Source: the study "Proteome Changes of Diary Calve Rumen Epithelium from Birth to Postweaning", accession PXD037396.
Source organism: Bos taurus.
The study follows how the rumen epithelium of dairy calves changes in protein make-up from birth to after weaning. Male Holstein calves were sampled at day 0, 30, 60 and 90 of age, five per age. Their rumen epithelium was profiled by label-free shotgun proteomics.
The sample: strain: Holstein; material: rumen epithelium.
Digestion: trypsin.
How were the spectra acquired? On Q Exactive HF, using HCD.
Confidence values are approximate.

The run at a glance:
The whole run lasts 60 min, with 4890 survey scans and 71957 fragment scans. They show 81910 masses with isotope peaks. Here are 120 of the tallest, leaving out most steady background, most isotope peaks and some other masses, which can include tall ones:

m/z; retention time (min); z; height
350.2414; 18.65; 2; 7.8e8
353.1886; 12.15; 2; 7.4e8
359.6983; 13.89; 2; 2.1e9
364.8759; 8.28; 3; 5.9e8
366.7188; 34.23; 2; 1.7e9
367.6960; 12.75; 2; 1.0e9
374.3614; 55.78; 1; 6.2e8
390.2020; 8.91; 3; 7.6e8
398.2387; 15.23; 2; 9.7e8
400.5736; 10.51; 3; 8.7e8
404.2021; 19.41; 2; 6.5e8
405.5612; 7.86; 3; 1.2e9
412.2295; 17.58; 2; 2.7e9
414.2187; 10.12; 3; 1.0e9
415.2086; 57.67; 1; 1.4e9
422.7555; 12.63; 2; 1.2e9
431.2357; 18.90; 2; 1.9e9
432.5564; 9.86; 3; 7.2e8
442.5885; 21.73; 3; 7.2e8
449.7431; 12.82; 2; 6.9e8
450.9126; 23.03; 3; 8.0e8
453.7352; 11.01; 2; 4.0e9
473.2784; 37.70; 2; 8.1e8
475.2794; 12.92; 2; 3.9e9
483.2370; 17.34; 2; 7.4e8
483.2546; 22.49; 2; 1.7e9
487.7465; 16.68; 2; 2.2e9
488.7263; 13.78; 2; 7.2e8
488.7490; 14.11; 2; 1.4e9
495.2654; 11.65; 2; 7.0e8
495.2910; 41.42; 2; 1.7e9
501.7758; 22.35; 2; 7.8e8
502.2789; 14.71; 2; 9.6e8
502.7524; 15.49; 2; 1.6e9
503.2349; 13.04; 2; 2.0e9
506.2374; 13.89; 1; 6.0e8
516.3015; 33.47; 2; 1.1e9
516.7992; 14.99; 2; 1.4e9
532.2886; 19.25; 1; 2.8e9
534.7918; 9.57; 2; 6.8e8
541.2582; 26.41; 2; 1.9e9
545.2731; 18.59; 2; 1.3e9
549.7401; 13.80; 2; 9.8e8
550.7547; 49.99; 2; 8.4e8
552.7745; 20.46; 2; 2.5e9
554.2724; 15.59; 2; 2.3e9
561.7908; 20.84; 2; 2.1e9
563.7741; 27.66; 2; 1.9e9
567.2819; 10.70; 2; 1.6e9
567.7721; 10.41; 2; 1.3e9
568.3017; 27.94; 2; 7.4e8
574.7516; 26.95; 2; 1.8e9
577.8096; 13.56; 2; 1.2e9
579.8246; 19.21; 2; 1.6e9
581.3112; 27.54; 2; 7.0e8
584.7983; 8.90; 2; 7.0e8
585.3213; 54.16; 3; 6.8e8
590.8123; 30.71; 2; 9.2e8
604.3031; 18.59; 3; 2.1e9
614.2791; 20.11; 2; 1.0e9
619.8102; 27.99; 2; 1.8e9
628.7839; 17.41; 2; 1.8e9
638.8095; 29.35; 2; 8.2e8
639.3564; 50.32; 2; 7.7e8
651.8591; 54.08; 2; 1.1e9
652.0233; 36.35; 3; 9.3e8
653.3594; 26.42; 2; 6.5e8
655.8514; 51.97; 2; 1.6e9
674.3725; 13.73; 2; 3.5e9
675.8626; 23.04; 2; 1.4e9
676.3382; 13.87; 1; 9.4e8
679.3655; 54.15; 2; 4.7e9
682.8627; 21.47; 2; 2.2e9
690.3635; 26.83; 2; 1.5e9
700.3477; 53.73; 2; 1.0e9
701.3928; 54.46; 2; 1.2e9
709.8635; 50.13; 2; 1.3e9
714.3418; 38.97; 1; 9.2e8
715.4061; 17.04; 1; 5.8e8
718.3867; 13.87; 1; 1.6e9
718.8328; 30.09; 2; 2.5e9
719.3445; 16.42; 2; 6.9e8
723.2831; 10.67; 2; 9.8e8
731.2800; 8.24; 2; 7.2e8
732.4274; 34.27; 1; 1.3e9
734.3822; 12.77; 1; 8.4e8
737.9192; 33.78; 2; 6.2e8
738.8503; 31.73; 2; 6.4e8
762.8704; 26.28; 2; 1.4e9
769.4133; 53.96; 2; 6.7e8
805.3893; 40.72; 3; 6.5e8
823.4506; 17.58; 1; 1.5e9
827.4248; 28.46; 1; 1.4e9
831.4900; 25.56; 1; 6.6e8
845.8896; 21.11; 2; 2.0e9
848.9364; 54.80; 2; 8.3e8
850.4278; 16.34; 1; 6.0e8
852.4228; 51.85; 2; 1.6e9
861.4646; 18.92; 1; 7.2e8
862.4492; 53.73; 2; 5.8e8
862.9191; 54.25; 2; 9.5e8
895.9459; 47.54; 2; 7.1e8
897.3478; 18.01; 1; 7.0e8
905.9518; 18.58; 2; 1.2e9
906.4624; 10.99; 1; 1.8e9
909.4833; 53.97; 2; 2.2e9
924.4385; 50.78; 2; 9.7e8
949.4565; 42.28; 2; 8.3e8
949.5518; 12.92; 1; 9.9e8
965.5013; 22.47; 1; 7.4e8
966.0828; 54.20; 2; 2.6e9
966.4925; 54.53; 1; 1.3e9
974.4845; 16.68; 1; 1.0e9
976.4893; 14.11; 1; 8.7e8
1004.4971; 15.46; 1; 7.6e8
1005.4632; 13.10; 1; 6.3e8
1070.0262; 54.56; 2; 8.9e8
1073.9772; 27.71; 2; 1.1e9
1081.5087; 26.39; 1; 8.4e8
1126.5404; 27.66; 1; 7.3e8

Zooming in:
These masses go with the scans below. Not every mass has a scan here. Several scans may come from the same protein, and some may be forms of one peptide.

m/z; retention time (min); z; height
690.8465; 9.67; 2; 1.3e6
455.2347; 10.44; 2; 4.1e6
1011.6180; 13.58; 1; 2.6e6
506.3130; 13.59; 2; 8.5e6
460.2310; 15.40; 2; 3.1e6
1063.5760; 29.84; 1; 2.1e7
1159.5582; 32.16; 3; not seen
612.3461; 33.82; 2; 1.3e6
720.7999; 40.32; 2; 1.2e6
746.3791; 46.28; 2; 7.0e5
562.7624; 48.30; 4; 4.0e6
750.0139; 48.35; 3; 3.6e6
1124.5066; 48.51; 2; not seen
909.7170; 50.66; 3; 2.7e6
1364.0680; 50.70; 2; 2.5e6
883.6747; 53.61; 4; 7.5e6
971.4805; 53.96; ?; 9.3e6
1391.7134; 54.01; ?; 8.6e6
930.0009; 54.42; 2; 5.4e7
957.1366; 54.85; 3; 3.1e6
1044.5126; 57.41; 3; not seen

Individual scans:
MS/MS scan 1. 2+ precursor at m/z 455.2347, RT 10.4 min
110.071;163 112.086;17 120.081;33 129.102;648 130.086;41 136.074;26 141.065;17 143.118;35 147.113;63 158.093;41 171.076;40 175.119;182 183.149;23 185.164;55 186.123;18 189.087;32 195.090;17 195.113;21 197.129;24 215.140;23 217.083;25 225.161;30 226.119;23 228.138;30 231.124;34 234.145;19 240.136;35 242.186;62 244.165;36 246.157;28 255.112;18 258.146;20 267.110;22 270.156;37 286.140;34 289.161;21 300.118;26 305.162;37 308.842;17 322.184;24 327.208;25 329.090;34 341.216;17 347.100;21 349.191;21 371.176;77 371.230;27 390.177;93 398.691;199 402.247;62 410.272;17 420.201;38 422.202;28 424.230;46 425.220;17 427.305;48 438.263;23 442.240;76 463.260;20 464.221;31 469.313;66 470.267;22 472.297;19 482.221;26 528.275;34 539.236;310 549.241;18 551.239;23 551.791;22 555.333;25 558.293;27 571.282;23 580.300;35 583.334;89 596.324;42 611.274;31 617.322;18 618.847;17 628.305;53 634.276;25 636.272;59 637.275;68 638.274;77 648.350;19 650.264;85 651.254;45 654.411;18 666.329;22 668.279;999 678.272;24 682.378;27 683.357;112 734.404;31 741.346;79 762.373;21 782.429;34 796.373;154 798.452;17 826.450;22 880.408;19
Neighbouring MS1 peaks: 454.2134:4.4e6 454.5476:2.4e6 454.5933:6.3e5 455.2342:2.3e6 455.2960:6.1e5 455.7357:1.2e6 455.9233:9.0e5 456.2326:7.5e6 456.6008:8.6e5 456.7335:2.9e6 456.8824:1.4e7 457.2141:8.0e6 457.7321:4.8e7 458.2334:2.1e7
Top candidate: LKEGC(+57.02)FR, 99%
Marked peaks:
* 112.086 = Imm-R-NH3
* 120.081 = Imm-F
* 158.093 = y1-NH3+
* 175.119 = y1+
* 225.161 = b2-NH3+
* 242.186 = b2+
* 305.162 = y2-NH3+
* 322.184 = y2+
* 329.090 = internal-EGC(+57.02)-H2O
* 347.100 = internal-EGC(+57.02)
* 371.230 = b3+
* 390.177 = y6-NH3++
* 398.691 = y6++
* 482.221 = y3+
* 539.236 = y4+
* 650.264 = y5-H2O+
* 651.254 = y5-NH3+
* 668.279 = y5+
* 796.373 = y6+

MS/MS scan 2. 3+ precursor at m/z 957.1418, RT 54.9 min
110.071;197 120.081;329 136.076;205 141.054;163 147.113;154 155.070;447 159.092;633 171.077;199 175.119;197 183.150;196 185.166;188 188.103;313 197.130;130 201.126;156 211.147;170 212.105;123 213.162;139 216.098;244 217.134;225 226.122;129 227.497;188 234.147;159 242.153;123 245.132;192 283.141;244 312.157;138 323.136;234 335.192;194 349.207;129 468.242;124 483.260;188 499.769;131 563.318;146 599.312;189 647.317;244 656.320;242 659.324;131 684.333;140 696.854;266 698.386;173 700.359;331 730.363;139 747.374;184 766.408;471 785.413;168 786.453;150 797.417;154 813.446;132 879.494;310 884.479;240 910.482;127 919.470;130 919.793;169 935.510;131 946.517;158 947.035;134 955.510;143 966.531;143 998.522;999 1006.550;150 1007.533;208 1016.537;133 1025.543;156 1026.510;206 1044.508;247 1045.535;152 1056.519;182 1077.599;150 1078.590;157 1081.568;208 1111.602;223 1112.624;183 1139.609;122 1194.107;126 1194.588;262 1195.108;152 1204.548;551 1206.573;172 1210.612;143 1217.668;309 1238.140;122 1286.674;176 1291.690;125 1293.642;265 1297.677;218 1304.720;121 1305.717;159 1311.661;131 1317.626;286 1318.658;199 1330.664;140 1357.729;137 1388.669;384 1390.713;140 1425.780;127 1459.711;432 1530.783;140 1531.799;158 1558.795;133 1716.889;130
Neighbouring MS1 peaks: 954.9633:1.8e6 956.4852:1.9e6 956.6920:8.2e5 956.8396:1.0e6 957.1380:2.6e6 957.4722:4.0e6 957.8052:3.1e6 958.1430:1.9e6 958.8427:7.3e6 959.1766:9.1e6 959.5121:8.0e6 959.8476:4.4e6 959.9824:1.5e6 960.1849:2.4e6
Top candidate: LPGGASPSVLSDETVAAIC(+57.02)C(+57.02)ALHEVTSK, 99%
Marked peaks:
* 110.071 = Imm-H
* 147.113 = y1+
* 159.092 = y3-H2O++
* 183.150 = a2+
* 211.147 = b2+
* 212.105 = internal-PGG
* 216.098 = internal-GAS
* 234.147 = y2+
* 242.153 = internal-VAA
* 283.141 = internal-PGGA
* 335.192 = y3+
* 483.260 = b6+
* 659.324 = y11++
* 700.359 = y6+
* 730.363 = y13++
* 766.408 = b9+
* 813.446 = y7+
* 879.494 = b10+
* 884.479 = y8+
* 966.531 = b11+
* 1026.510 = y9-H2O+
* 1044.508 = y9+
* 1081.568 = b12+
* 1194.107 = y22++
* 1204.548 = y10+
* 1210.612 = b13+
* 1293.642 = b14-H2O+
* 1311.661 = b14+
* 1317.626 = y11+
* 1318.658 = b26++
* 1388.669 = y12+
* 1459.711 = y13+
* 1558.795 = y14+

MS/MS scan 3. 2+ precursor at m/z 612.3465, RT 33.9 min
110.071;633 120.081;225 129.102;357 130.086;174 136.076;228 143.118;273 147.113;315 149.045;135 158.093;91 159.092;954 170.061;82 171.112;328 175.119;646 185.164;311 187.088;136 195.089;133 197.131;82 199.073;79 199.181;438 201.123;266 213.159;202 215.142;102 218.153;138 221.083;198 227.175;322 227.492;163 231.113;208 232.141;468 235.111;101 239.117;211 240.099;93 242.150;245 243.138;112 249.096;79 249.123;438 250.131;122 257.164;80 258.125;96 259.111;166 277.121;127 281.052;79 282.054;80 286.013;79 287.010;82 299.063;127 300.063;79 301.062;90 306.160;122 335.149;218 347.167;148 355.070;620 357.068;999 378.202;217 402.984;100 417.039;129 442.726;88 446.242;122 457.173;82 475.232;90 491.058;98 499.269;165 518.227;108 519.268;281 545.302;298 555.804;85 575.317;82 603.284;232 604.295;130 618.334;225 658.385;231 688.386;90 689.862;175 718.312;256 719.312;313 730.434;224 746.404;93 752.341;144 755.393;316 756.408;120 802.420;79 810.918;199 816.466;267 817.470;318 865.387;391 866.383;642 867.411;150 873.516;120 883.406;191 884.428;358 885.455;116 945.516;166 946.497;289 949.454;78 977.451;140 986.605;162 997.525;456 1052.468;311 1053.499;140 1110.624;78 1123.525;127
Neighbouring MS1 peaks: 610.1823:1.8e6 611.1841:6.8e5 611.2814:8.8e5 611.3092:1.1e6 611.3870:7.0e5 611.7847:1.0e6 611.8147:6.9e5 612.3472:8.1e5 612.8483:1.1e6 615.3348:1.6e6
Top candidate: IILEHVSAWR, 99%
Marked peaks:
* 110.071 = Imm-H
* 158.093 = y1-NH3+
* 159.092 = Imm-W
* 175.119 = y1+
* 199.181 = a2+
* 227.175 = b2+
* 378.202 = y6++
* 442.726 = y7++
* 499.269 = y8++
* 519.268 = y4+
* 555.804 = y9++
* 618.334 = y5+
* 755.393 = y6+
* 867.411 = y7-NH3+
* 884.428 = y7+
* 997.525 = y8+
* 1110.624 = y9+

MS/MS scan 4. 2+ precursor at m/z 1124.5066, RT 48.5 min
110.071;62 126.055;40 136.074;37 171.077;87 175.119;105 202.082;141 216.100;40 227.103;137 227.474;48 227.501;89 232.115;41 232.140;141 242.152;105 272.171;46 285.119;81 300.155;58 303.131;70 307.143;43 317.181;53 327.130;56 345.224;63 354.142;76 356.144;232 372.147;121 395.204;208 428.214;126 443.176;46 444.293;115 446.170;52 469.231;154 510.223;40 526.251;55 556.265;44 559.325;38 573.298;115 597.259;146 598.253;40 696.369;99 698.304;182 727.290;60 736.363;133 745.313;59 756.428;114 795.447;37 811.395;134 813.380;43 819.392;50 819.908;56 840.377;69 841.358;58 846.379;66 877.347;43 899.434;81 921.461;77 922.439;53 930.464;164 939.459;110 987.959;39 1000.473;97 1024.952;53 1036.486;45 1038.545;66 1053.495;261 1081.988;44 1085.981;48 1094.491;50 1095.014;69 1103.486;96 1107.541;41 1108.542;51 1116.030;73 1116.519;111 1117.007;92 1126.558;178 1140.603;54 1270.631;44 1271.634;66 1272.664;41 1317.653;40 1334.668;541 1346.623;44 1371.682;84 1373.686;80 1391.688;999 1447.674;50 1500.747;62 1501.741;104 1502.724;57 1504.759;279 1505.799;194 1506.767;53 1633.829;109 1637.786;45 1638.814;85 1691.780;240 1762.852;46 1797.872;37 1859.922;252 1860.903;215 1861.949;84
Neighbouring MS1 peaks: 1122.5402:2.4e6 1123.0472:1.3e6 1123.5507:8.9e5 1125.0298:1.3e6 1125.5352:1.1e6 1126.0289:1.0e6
Top candidate: VTSYC(+57.02)HETMTGWVHDVLGR, 90%
Marked peaks:
* 110.071 = Imm-H
* 136.074 = Imm-Y
* 175.119 = y1+
* 232.140 = y2+
* 345.224 = y3+
* 444.293 = y4+
* 559.325 = y5+
* 696.369 = y6+
* 727.290 = b12++
* 795.447 = y7+
* 819.392 = y14++
* 877.347 = b7+
* 1038.545 = y9+
* 1270.631 = y11+
* 1271.634 = y11+ isotope
* 1371.682 = y12+
* 1637.786 = y14+
Probably mixed in: SNTSPEELGPLANQLTSDYGR (2+), giving b2+ 202.082, b3+ 303.131, y3+ 395.204, y5+ 597.259, y6+ 698.304, y7+ 811.395, y9+ 1053.495, y12+ 1334.668, y13+ 1391.688, y16+ 1762.852, y17+ 1859.922

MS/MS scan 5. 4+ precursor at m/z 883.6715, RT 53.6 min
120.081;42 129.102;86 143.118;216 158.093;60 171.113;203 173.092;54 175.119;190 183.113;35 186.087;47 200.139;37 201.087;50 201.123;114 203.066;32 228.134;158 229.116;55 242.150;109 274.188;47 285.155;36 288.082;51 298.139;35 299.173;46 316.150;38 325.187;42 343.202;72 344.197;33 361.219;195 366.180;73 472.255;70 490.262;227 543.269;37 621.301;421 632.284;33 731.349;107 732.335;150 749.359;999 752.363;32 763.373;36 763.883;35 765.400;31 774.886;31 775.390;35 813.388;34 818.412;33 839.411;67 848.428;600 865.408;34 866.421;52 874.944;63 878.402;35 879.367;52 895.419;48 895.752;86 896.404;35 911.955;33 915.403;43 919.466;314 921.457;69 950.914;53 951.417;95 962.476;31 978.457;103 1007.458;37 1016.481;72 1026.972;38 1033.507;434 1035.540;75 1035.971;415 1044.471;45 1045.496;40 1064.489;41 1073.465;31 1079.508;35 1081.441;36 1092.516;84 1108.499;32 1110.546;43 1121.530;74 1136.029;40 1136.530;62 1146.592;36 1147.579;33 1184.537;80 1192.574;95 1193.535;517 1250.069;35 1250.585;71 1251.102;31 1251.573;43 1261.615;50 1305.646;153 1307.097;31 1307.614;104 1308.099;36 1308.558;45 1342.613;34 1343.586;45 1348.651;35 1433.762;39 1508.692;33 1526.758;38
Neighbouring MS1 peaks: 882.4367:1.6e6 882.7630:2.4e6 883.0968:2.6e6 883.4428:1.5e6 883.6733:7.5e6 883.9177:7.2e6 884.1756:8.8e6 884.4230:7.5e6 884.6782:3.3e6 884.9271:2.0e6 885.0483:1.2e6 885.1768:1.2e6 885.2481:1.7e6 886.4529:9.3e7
Top candidate: GLATFC(+57.02)LDKDALKDEYDDLSDLNAVQMESVR, 99%
Marked peaks:
* 120.081 = Imm-F
* 143.118 = a2+
* 158.093 = y1-NH3+
* 171.113 = b2+
* 173.092 = internal-AT
* 175.119 = y1+
* 183.113 = internal-LS-H2O
* 186.087 = internal-NA
* 200.139 = internal-LN-CO
* 201.123 = internal-LS
* 203.066 = internal-SD
* 228.134 = internal-LN
* 229.116 = internal-LD
* 242.150 = b3+
* 274.188 = y2+
* 285.155 = internal-NAV
* 298.139 = internal-DLS-H2O
* 299.173 = internal-LNA
* 316.150 = internal-DLS
* 325.187 = b4-H2O+
* 343.202 = b4+
* 344.197 = y3-NH3+
* 361.219 = y3+
* 366.180 = y6-H2O++
* 472.255 = b5-H2O+
* 490.262 = b5+
* 621.301 = y5+
* 632.284 = b6-H2O+
* 731.349 = y6-H2O+
* 732.335 = y6-NH3+
* 749.359 = y6+
* 763.373 = b7+
* 774.886 = b14++
* 775.390 = b14++ isotope
* 839.411 = b15++
* 848.428 = y7+
* 878.402 = b8+
* 895.419 = b24+++
* 895.752 = b24+++ isotope
* 919.466 = y8+
* 978.457 = b17++
* 1016.481 = y9-NH3+
* 1026.972 = b18-H2O++
* 1033.507 = y9+
* 1035.971 = b18++
* 1092.516 = b19++
* 1121.530 = b10+
* 1136.029 = b20++
* 1136.530 = b20++ isotope
* 1146.592 = y10+
* 1184.537 = b21-H2O++
* 1192.574 = b11+
* 1193.535 = b21++
* 1250.069 = b22++
* 1261.615 = y11+
* 1305.646 = b12+
* 1307.097 = b23++
* 1342.613 = b24++
* 1348.651 = y12+
* 1433.762 = b13+

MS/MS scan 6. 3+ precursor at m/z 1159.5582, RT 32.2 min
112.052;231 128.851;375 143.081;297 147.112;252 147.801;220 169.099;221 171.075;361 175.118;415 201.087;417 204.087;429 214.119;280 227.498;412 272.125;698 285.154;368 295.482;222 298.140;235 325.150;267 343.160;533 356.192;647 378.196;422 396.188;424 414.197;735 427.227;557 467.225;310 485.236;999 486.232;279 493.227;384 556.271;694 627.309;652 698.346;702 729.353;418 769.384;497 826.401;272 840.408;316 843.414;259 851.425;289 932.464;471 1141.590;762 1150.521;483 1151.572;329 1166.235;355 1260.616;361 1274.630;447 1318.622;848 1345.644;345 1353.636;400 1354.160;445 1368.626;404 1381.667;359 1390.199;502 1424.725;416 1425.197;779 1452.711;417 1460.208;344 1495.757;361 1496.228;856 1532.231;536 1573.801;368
Top candidate: EAAAAAAAAAAAAQQQQQQQQQQQQLN(+0.98)HVDGSSK via the M+1 peak, 30%; or EAAAAAAAAAAAAQQQQQQQQQQQQ(+0.98)LNHVDGSSK via the M+1 peak, 5%; or EAAAAAAAAAAAAQQQQQQQQQQQ(+0.98)QLNHVDGSSK via the M+1 peak, 5%; or EAAAAAAAAAAAAQQQQQQQQQQ(+0.98)QQLNHVDGSSK via the M+1 peak, 5%; or another sequence or form, 55%
Marked peaks, taking the likeliest candidate:
* 143.081 = internal-AA
* 147.112 = y1+
* 201.087 = b2+
* 214.119 = internal-AAA
* 272.125 = b3+
* 285.154 = internal-AAAA
* 325.150 = b4-H2O+
* 343.160 = b4+
* 378.196 = y4+
* 396.188 = b5-H2O+
* 414.197 = b5+
* 467.225 = b6-H2O+
* 485.236 = b6+
* 493.227 = y5+
* 556.271 = b7+
* 627.309 = b8+
* 698.346 = b9+
* 729.353 = y7+
* 769.384 = b10+
* 840.408 = b11+
* 1318.622 = y23++
* 1345.644 = y24-NH3++
* 1354.160 = y24++
* 1425.197 = y26++
* 1496.228 = y28++

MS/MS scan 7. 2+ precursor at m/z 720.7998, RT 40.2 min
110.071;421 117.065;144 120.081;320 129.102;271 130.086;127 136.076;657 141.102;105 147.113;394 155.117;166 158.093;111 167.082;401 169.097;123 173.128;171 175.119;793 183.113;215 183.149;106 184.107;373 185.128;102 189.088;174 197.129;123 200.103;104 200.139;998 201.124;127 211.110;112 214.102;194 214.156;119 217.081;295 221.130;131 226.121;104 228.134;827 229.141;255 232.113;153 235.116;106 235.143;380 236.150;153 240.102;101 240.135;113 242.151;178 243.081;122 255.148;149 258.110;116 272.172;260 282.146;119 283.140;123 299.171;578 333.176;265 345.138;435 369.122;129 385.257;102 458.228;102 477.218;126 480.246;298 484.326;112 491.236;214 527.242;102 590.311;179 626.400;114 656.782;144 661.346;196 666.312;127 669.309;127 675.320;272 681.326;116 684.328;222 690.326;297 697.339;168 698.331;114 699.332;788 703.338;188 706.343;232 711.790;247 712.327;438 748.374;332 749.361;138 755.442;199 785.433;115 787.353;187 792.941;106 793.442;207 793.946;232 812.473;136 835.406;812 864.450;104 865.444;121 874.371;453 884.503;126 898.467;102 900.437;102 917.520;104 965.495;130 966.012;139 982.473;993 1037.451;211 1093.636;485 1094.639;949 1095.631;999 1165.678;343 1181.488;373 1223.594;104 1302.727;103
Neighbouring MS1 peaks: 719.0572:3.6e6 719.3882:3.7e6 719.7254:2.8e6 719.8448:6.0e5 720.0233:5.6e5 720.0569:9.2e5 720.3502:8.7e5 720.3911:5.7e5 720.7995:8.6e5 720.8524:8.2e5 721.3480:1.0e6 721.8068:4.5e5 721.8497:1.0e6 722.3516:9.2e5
Top candidate: QMGSYSC(+57.02)FFGEK, 99%
Marked peaks:
* 120.081 = Imm-F
* 129.102 = y1-H2O+
* 130.086 = y1-NH3+
* 136.076 = Imm-Y
* 147.113 = y1+
* 232.113 = a2+
* 243.081 = b2-NH3+
* 333.176 = y3+
* 480.246 = y4+
* 656.782 = y11++
* 711.790 = parent-H2O++
* 787.353 = y6+
* 874.371 = y7+
* 1037.451 = y8+
* 1181.488 = y10+

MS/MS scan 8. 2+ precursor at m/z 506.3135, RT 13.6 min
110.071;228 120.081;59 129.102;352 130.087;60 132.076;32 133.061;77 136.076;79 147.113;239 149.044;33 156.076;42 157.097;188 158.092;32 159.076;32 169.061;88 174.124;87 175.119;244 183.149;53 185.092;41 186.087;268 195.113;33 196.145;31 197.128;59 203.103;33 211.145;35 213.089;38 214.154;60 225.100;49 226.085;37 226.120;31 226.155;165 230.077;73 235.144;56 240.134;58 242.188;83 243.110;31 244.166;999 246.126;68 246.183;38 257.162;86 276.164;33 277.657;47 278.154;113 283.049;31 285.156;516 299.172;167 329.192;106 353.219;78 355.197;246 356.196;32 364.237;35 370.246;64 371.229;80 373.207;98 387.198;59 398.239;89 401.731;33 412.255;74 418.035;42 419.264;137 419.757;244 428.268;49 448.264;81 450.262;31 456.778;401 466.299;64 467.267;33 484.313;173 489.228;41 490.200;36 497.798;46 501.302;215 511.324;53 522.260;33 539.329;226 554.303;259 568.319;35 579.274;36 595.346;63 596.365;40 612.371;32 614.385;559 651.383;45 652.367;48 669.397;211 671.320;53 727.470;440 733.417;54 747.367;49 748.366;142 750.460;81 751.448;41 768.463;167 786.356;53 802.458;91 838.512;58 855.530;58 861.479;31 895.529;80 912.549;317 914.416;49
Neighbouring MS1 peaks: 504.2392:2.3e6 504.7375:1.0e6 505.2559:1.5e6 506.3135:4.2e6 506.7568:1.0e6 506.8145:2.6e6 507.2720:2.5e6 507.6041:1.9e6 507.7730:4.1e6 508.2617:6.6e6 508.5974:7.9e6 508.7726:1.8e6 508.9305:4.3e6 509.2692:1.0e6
Top candidate: VGQILKEPK, 99%
Marked peaks:
* 129.102 = a2+
* 130.087 = y1-NH3+
* 147.113 = y1+
* 157.097 = b2+
* 158.092 = internal-GQ-CO
* 186.087 = internal-GQ
* 226.155 = y2-H2O+
* 242.188 = internal-LK
* 244.166 = y2+
* 257.162 = a3+
* 285.156 = b3+
* 299.172 = internal-GQI
* 353.219 = internal-LKE-H2O
* 355.197 = y3-H2O+
* 364.237 = y6++
* 370.246 = a4+
* 371.229 = internal-LKE
* 373.207 = y3+
* 398.239 = b4+
* 412.255 = internal-GQIL
* 419.264 = y7-H2O++
* 419.757 = y7-NH3++
* 428.268 = y7++
* 448.264 = y8-NH3++
* 456.778 = y8++
* 484.313 = internal-ILKE
* 497.798 = parent-NH3++
* 501.302 = y4+
* 511.324 = b5+
* 614.385 = y5+
* 727.470 = y6+
* 768.463 = b7+
* 855.530 = y7+
* 895.529 = y8-NH3+
* 912.549 = y8+

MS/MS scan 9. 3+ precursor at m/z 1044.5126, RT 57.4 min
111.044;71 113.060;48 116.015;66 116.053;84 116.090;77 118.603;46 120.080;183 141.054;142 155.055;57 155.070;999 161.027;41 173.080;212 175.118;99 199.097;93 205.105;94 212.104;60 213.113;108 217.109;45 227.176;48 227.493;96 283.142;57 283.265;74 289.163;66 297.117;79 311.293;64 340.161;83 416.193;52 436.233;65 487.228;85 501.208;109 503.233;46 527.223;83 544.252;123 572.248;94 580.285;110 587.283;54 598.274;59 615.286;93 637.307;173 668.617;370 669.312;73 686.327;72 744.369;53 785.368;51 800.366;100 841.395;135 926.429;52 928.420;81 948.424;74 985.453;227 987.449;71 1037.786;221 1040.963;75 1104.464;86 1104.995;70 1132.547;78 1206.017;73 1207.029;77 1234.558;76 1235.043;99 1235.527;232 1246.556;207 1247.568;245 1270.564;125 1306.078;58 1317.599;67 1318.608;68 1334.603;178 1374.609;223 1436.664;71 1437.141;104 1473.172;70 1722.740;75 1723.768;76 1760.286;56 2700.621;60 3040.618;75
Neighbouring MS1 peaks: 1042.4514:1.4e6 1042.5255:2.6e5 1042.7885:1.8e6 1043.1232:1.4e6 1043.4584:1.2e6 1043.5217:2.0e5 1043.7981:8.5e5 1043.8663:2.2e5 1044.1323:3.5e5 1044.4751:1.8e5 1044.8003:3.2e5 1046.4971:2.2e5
Top candidate: none found

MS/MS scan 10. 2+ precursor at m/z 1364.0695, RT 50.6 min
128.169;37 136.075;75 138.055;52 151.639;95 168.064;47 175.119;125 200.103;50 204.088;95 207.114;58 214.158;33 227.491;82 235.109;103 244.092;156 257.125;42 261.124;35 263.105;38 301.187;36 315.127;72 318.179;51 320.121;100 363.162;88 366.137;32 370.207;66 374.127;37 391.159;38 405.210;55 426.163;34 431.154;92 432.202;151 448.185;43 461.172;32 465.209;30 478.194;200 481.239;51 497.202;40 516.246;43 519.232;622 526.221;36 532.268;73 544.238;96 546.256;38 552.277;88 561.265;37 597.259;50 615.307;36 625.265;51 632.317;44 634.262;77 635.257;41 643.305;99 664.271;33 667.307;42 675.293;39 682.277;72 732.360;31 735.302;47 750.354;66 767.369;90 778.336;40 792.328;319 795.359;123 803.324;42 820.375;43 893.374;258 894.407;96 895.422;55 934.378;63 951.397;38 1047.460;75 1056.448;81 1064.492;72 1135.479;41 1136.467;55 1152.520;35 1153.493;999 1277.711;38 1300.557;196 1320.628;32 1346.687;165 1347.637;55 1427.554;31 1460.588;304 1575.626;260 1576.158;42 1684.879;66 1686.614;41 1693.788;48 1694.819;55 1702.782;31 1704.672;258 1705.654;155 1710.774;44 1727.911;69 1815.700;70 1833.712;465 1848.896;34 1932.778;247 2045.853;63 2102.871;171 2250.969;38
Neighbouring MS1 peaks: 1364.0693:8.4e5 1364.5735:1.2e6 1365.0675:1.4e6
Top candidate: YAQDFGLVEEDC(+57.02)FPYTGTDSPC(+57.02)R, 99%
Marked peaks:
* 136.075 = Imm-Y
* 175.119 = y1+
* 200.103 = internal-AQ
* 207.114 = a2+
* 235.109 = b2+
* 244.092 = internal-QD
* 261.124 = internal-PY
* 315.127 = internal-AQD
* 318.179 = internal-FGL
* 320.121 = internal-DFG
* 363.162 = b3+
* 391.159 = internal-QDF
* 432.202 = y3+
* 461.172 = b4-NH3+
* 478.194 = b4+
* 519.232 = y4+
* 625.265 = b5+
* 634.262 = y5+
* 664.271 = b6-H2O+
* 682.277 = b6+
* 735.302 = y6+
* 767.369 = a7+
* 778.336 = b7-NH3+
* 792.328 = y7+
* 795.359 = b7+
* 893.374 = y8+
* 1056.448 = y9+
* 1135.479 = b10-NH3+
* 1136.467 = y10-NH3+
* 1152.520 = b10+
* 1153.493 = y10+
* 1300.557 = y11+
* 1427.554 = b12+
* 1460.588 = y12+
* 1575.626 = y13+
* 1704.672 = y14+
* 1815.700 = y15-H2O+
* 1833.712 = y15+
* 1932.778 = y16+
* 2045.853 = y17+
* 2102.871 = y18+

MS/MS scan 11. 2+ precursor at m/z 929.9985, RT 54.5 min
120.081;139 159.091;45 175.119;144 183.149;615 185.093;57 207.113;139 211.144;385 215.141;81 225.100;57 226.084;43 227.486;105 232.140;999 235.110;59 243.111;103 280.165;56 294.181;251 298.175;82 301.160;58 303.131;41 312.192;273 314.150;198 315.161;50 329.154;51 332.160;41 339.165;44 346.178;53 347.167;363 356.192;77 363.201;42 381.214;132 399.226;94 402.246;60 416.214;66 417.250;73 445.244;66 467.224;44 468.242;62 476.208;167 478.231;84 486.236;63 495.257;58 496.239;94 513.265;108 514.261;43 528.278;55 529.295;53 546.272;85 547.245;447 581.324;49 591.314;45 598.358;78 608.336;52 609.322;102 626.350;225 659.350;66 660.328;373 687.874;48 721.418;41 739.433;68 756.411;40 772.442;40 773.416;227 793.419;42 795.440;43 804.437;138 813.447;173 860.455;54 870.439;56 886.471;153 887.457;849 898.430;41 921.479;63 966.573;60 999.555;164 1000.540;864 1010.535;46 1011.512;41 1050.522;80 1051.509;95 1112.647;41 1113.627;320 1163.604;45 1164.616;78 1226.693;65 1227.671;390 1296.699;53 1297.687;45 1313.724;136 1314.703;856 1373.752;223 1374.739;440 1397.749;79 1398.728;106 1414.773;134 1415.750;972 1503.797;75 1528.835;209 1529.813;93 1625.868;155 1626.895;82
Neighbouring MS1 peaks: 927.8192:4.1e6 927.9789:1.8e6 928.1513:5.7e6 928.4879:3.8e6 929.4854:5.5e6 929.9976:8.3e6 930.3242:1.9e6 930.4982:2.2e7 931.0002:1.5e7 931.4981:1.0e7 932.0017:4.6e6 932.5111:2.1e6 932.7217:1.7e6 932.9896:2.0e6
Top candidate: FSPLTSNLINLLAENGR, 99%
Marked peaks:
* 120.081 = Imm-F
* 175.119 = y1+
* 207.113 = a2+
* 232.140 = y2+
* 235.110 = b2+
* 280.165 = internal-SPL-H2O
* 294.181 = internal-PLT-H2O
* 298.175 = internal-SPL
* 303.131 = internal-TSN
* 312.192 = internal-PLT
* 314.150 = b3-H2O+
* 329.154 = y3-NH3+
* 332.160 = b3+
* 346.178 = y3+
* 399.226 = internal-SPLT
* 416.214 = internal-LTSN
* 417.250 = a4+
* 445.244 = b4+
* 513.265 = internal-PLTSN
* 528.278 = b5-H2O+
* 546.272 = y5+
* 626.350 = internal-PLTSNL
* 659.350 = y6+
* 772.442 = y7+
* 804.437 = y15-NH3++
* 860.455 = b8+
* 886.471 = y8+
* 921.479 = parent-NH3++
* 999.555 = y9+
* 1112.647 = y10+
* 1226.693 = y11+
* 1296.699 = b12-NH3+
* 1313.724 = b12+
* 1397.749 = y13-NH3+
* 1414.773 = y13+

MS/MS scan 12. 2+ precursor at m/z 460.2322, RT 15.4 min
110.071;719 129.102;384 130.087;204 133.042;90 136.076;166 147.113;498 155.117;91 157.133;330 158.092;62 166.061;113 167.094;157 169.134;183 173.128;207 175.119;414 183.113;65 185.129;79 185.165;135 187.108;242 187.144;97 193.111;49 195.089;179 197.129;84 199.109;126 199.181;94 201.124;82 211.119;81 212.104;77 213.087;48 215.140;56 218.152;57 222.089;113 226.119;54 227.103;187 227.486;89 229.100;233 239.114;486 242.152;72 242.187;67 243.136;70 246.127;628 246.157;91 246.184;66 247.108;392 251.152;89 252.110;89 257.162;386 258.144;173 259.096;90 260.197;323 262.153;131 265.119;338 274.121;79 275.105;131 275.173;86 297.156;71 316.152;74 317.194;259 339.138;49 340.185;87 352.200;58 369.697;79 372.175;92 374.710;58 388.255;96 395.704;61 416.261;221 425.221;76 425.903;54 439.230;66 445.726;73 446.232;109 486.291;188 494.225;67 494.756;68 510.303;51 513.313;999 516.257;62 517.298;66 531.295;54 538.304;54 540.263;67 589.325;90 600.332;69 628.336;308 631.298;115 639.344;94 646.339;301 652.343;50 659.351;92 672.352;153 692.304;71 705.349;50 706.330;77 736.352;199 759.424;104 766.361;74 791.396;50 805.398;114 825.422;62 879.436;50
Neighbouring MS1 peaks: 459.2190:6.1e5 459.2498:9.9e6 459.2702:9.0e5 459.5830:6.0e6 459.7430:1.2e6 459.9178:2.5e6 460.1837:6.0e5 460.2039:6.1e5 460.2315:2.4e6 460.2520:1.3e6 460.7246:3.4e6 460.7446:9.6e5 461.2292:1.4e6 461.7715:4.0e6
Top candidate: C(+57.02)LEELQK, 99%
Marked peaks:
* 129.102 = y1-H2O+
* 130.087 = y1-NH3+
* 133.042 = a1+
* 147.113 = y1+
* 246.127 = a2+
* 257.162 = y2-H2O+
* 258.144 = y2-NH3+
* 274.121 = b2+
* 275.173 = y2+
* 388.255 = y3+
* 517.298 = y4+
* 628.336 = y5-H2O+
* 646.339 = y5+
* 759.424 = y6+
Probably mixed in: THLSLSHNPELK (3+), giving b2+ 239.114, y2+ 260.197, b3+ 352.200, b4+ 439.230, y4+ 486.291, y5+ 600.332, b6+ 639.344

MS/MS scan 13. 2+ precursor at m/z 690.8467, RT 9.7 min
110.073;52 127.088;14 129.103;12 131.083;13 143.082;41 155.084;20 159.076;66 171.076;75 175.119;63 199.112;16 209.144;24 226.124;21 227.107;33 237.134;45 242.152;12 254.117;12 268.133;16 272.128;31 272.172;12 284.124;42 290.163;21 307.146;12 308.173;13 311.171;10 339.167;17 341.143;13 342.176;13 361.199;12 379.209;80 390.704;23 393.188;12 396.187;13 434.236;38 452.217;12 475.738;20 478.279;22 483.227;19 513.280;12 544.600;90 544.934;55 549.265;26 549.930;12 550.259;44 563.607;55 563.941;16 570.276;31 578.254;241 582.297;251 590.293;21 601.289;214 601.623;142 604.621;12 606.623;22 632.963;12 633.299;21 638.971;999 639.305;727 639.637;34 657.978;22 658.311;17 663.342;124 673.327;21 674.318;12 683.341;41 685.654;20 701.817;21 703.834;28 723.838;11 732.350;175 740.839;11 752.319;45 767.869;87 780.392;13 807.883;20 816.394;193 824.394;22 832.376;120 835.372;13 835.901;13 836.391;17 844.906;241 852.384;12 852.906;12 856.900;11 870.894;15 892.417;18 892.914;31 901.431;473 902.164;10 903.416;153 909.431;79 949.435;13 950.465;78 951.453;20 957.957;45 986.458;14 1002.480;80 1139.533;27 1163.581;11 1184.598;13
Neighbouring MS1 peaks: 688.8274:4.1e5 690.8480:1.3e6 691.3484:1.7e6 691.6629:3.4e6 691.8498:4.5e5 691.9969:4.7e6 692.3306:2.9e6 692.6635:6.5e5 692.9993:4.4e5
Top candidate: LQHVAPADDGTTR, 90%
Marked peaks:
* 110.073 = Imm-H
* 175.119 = y1+
* 242.152 = b2+
* 361.199 = b3-H2O+
* 379.209 = b3+
* 434.236 = y4+
* 452.217 = y9++
* 478.279 = b4+
* 549.265 = y5+
* 570.276 = y11++
* 832.376 = y8+
* 903.416 = y9+
* 986.458 = b10-H2O+
* 1002.480 = y10+
* 1139.533 = y11+

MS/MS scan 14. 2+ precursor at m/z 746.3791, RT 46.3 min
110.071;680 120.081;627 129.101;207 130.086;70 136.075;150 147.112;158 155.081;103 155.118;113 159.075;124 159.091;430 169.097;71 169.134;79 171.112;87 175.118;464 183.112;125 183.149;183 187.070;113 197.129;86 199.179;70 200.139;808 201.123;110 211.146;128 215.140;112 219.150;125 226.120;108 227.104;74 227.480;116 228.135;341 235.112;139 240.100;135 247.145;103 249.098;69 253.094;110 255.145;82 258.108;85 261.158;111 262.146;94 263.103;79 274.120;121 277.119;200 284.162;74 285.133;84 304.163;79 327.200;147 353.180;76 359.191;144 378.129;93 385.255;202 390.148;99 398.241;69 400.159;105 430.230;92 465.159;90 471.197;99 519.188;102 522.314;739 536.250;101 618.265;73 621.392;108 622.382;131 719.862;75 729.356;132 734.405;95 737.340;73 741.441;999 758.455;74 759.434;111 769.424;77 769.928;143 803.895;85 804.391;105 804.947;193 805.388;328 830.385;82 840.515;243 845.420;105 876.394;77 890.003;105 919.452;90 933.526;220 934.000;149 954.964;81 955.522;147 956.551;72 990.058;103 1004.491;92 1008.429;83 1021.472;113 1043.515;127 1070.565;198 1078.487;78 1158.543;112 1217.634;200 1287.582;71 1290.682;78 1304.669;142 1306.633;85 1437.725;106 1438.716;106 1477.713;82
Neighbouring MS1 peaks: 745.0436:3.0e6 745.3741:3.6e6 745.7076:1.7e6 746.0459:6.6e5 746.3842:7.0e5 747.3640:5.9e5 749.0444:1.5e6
Top candidate: WSFDDVPMKPLR via the M+1 peak, 99%
Marked peaks:
* 120.081 = Imm-F
* 159.091 = Imm-W
* 175.118 = y1+
* 274.120 = b2+
* 378.129 = internal-FDD
* 385.255 = y3+
* 465.159 = internal-SFDD
* 741.441 = y6+
* 840.515 = y7+
* 955.522 = y8+
* 1070.565 = y9+
* 1217.634 = y10+
* 1304.669 = y11+

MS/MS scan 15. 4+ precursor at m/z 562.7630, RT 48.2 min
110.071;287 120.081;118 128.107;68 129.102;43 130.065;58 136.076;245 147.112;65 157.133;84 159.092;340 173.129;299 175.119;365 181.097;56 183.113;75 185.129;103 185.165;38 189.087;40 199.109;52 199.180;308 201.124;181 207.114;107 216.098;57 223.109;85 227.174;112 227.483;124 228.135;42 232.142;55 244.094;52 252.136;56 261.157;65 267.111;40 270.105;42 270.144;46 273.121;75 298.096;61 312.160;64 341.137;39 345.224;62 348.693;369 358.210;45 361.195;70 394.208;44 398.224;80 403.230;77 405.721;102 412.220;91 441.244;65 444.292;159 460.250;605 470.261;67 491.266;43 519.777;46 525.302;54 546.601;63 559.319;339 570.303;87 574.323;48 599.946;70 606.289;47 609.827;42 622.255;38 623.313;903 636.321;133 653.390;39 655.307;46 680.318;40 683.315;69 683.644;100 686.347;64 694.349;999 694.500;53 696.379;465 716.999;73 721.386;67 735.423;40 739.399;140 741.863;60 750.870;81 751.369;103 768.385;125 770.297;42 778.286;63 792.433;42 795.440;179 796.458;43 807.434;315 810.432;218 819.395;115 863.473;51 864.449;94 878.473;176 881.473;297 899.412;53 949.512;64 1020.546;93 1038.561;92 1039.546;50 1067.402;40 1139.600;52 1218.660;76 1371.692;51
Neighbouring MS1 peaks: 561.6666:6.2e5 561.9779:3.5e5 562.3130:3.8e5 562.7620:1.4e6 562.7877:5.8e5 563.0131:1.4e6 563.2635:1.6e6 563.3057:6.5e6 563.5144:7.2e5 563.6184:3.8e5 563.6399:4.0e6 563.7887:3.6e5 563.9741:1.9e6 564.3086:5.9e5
Same neutral mass as scan 4, at another charge and at about the same time. Recurring here: that scan's y3+, y4+, y5+, y6+, y7+, y9+, y12+ and y14++.
Top candidate: VTSYC(+57.02)HETMTGWVHDVLGR, 99%
Marked peaks:
* 110.071 = Imm-H
* 136.076 = Imm-Y
* 159.092 = Imm-W
* 173.129 = a2+
* 175.119 = y1+
* 183.113 = b2-H2O+
* 201.124 = b2+
* 232.142 = y2+
* 270.144 = b3-H2O+
* 345.224 = y3+
* 348.693 = y6++
* 398.224 = y7++
* 444.292 = y4+
* 491.266 = y8++
* 519.777 = y9++
* 546.601 = y14+++
* 559.319 = y5+
* 570.303 = y10++
* 599.946 = y15+++
* 683.315 = y17+++
* 683.644 = y17+++ isotope
* 686.347 = y12++
* 696.379 = y6+
* 716.999 = y18+++
* 741.863 = y13-H2O++
* 750.870 = y13++
* 751.369 = y13++ isotope
* 795.440 = y7+
* 819.395 = y14++
* 899.412 = y15++
* 1020.546 = y9-H2O+
* 1038.561 = y9+
* 1139.600 = y10+
* 1371.692 = y12+

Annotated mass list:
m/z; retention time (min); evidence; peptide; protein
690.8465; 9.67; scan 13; LQHVAPADDGTTR; PKP4
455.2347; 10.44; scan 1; LKEGC(+57.02)FR; CTSC
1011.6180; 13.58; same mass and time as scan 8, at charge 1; VGQILKEPK; ATP5PO
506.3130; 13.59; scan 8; VGQILKEPK; ATP5PO
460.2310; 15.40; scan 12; C(+57.02)LEELQK; PSMB2
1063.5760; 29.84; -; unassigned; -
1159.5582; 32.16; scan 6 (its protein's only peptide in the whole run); EAAAAAAAAAAAAQQQQQQQQQQQQLN(+0.98)HVDGSSK via the M+1 peak (only a guess); IRF2BPL, if the peptide is right (rests on one peptide)
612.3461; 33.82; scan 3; IILEHVSAWR; COMMD9
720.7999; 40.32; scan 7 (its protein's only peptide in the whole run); QMGSYSC(+57.02)FFGEK; EMB (rests on one peptide)
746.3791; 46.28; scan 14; WSFDDVPMKPLR via the M+1 peak; BCCIP
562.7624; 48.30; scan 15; VTSYC(+57.02)HETMTGWVHDVLGR; CTSC
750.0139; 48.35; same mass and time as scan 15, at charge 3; VTSYC(+57.02)HETMTGWVHDVLGR; CTSC
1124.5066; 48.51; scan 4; VTSYC(+57.02)HETMTGWVHDVLGR; CTSC
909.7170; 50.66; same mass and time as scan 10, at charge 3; YAQDFGLVEEDC(+57.02)FPYTGTDSPC(+57.02)R; CTSC
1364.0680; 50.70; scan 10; YAQDFGLVEEDC(+57.02)FPYTGTDSPC(+57.02)R; CTSC
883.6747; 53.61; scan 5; GLATFC(+57.02)LDKDALKDEYDDLSDLNAVQMESVR; PGRMC2
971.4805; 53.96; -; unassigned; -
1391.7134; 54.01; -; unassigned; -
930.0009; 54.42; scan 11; FSPLTSNLINLLAENGR; ATP5PO
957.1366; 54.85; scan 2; LPGGASPSVLSDETVAAIC(+57.02)C(+57.02)ALHEVTSK; PKP4
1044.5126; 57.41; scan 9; unassigned; -

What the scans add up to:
- Scans 1, 4, 10 and 15: 3 peptides of Dipeptidyl peptidase 1 (CTSC, Q3ZCJ8). These scans cover residues 114-132 and 310-339 of its 463 residues.
- Scans 2 and 13: 2 peptides of Plakophilin 4 (PKP4, F1MJ11). These scans cover residues 443-455 and 867-894 of its 1138 residues.
- Scans 8 and 11: 2 peptides of ATP synthase peripheral stalk subunit OSCP, mitochondrial (ATP5PO, P13621). These scans cover residues 65-73 and 101-117 of its 213 residues.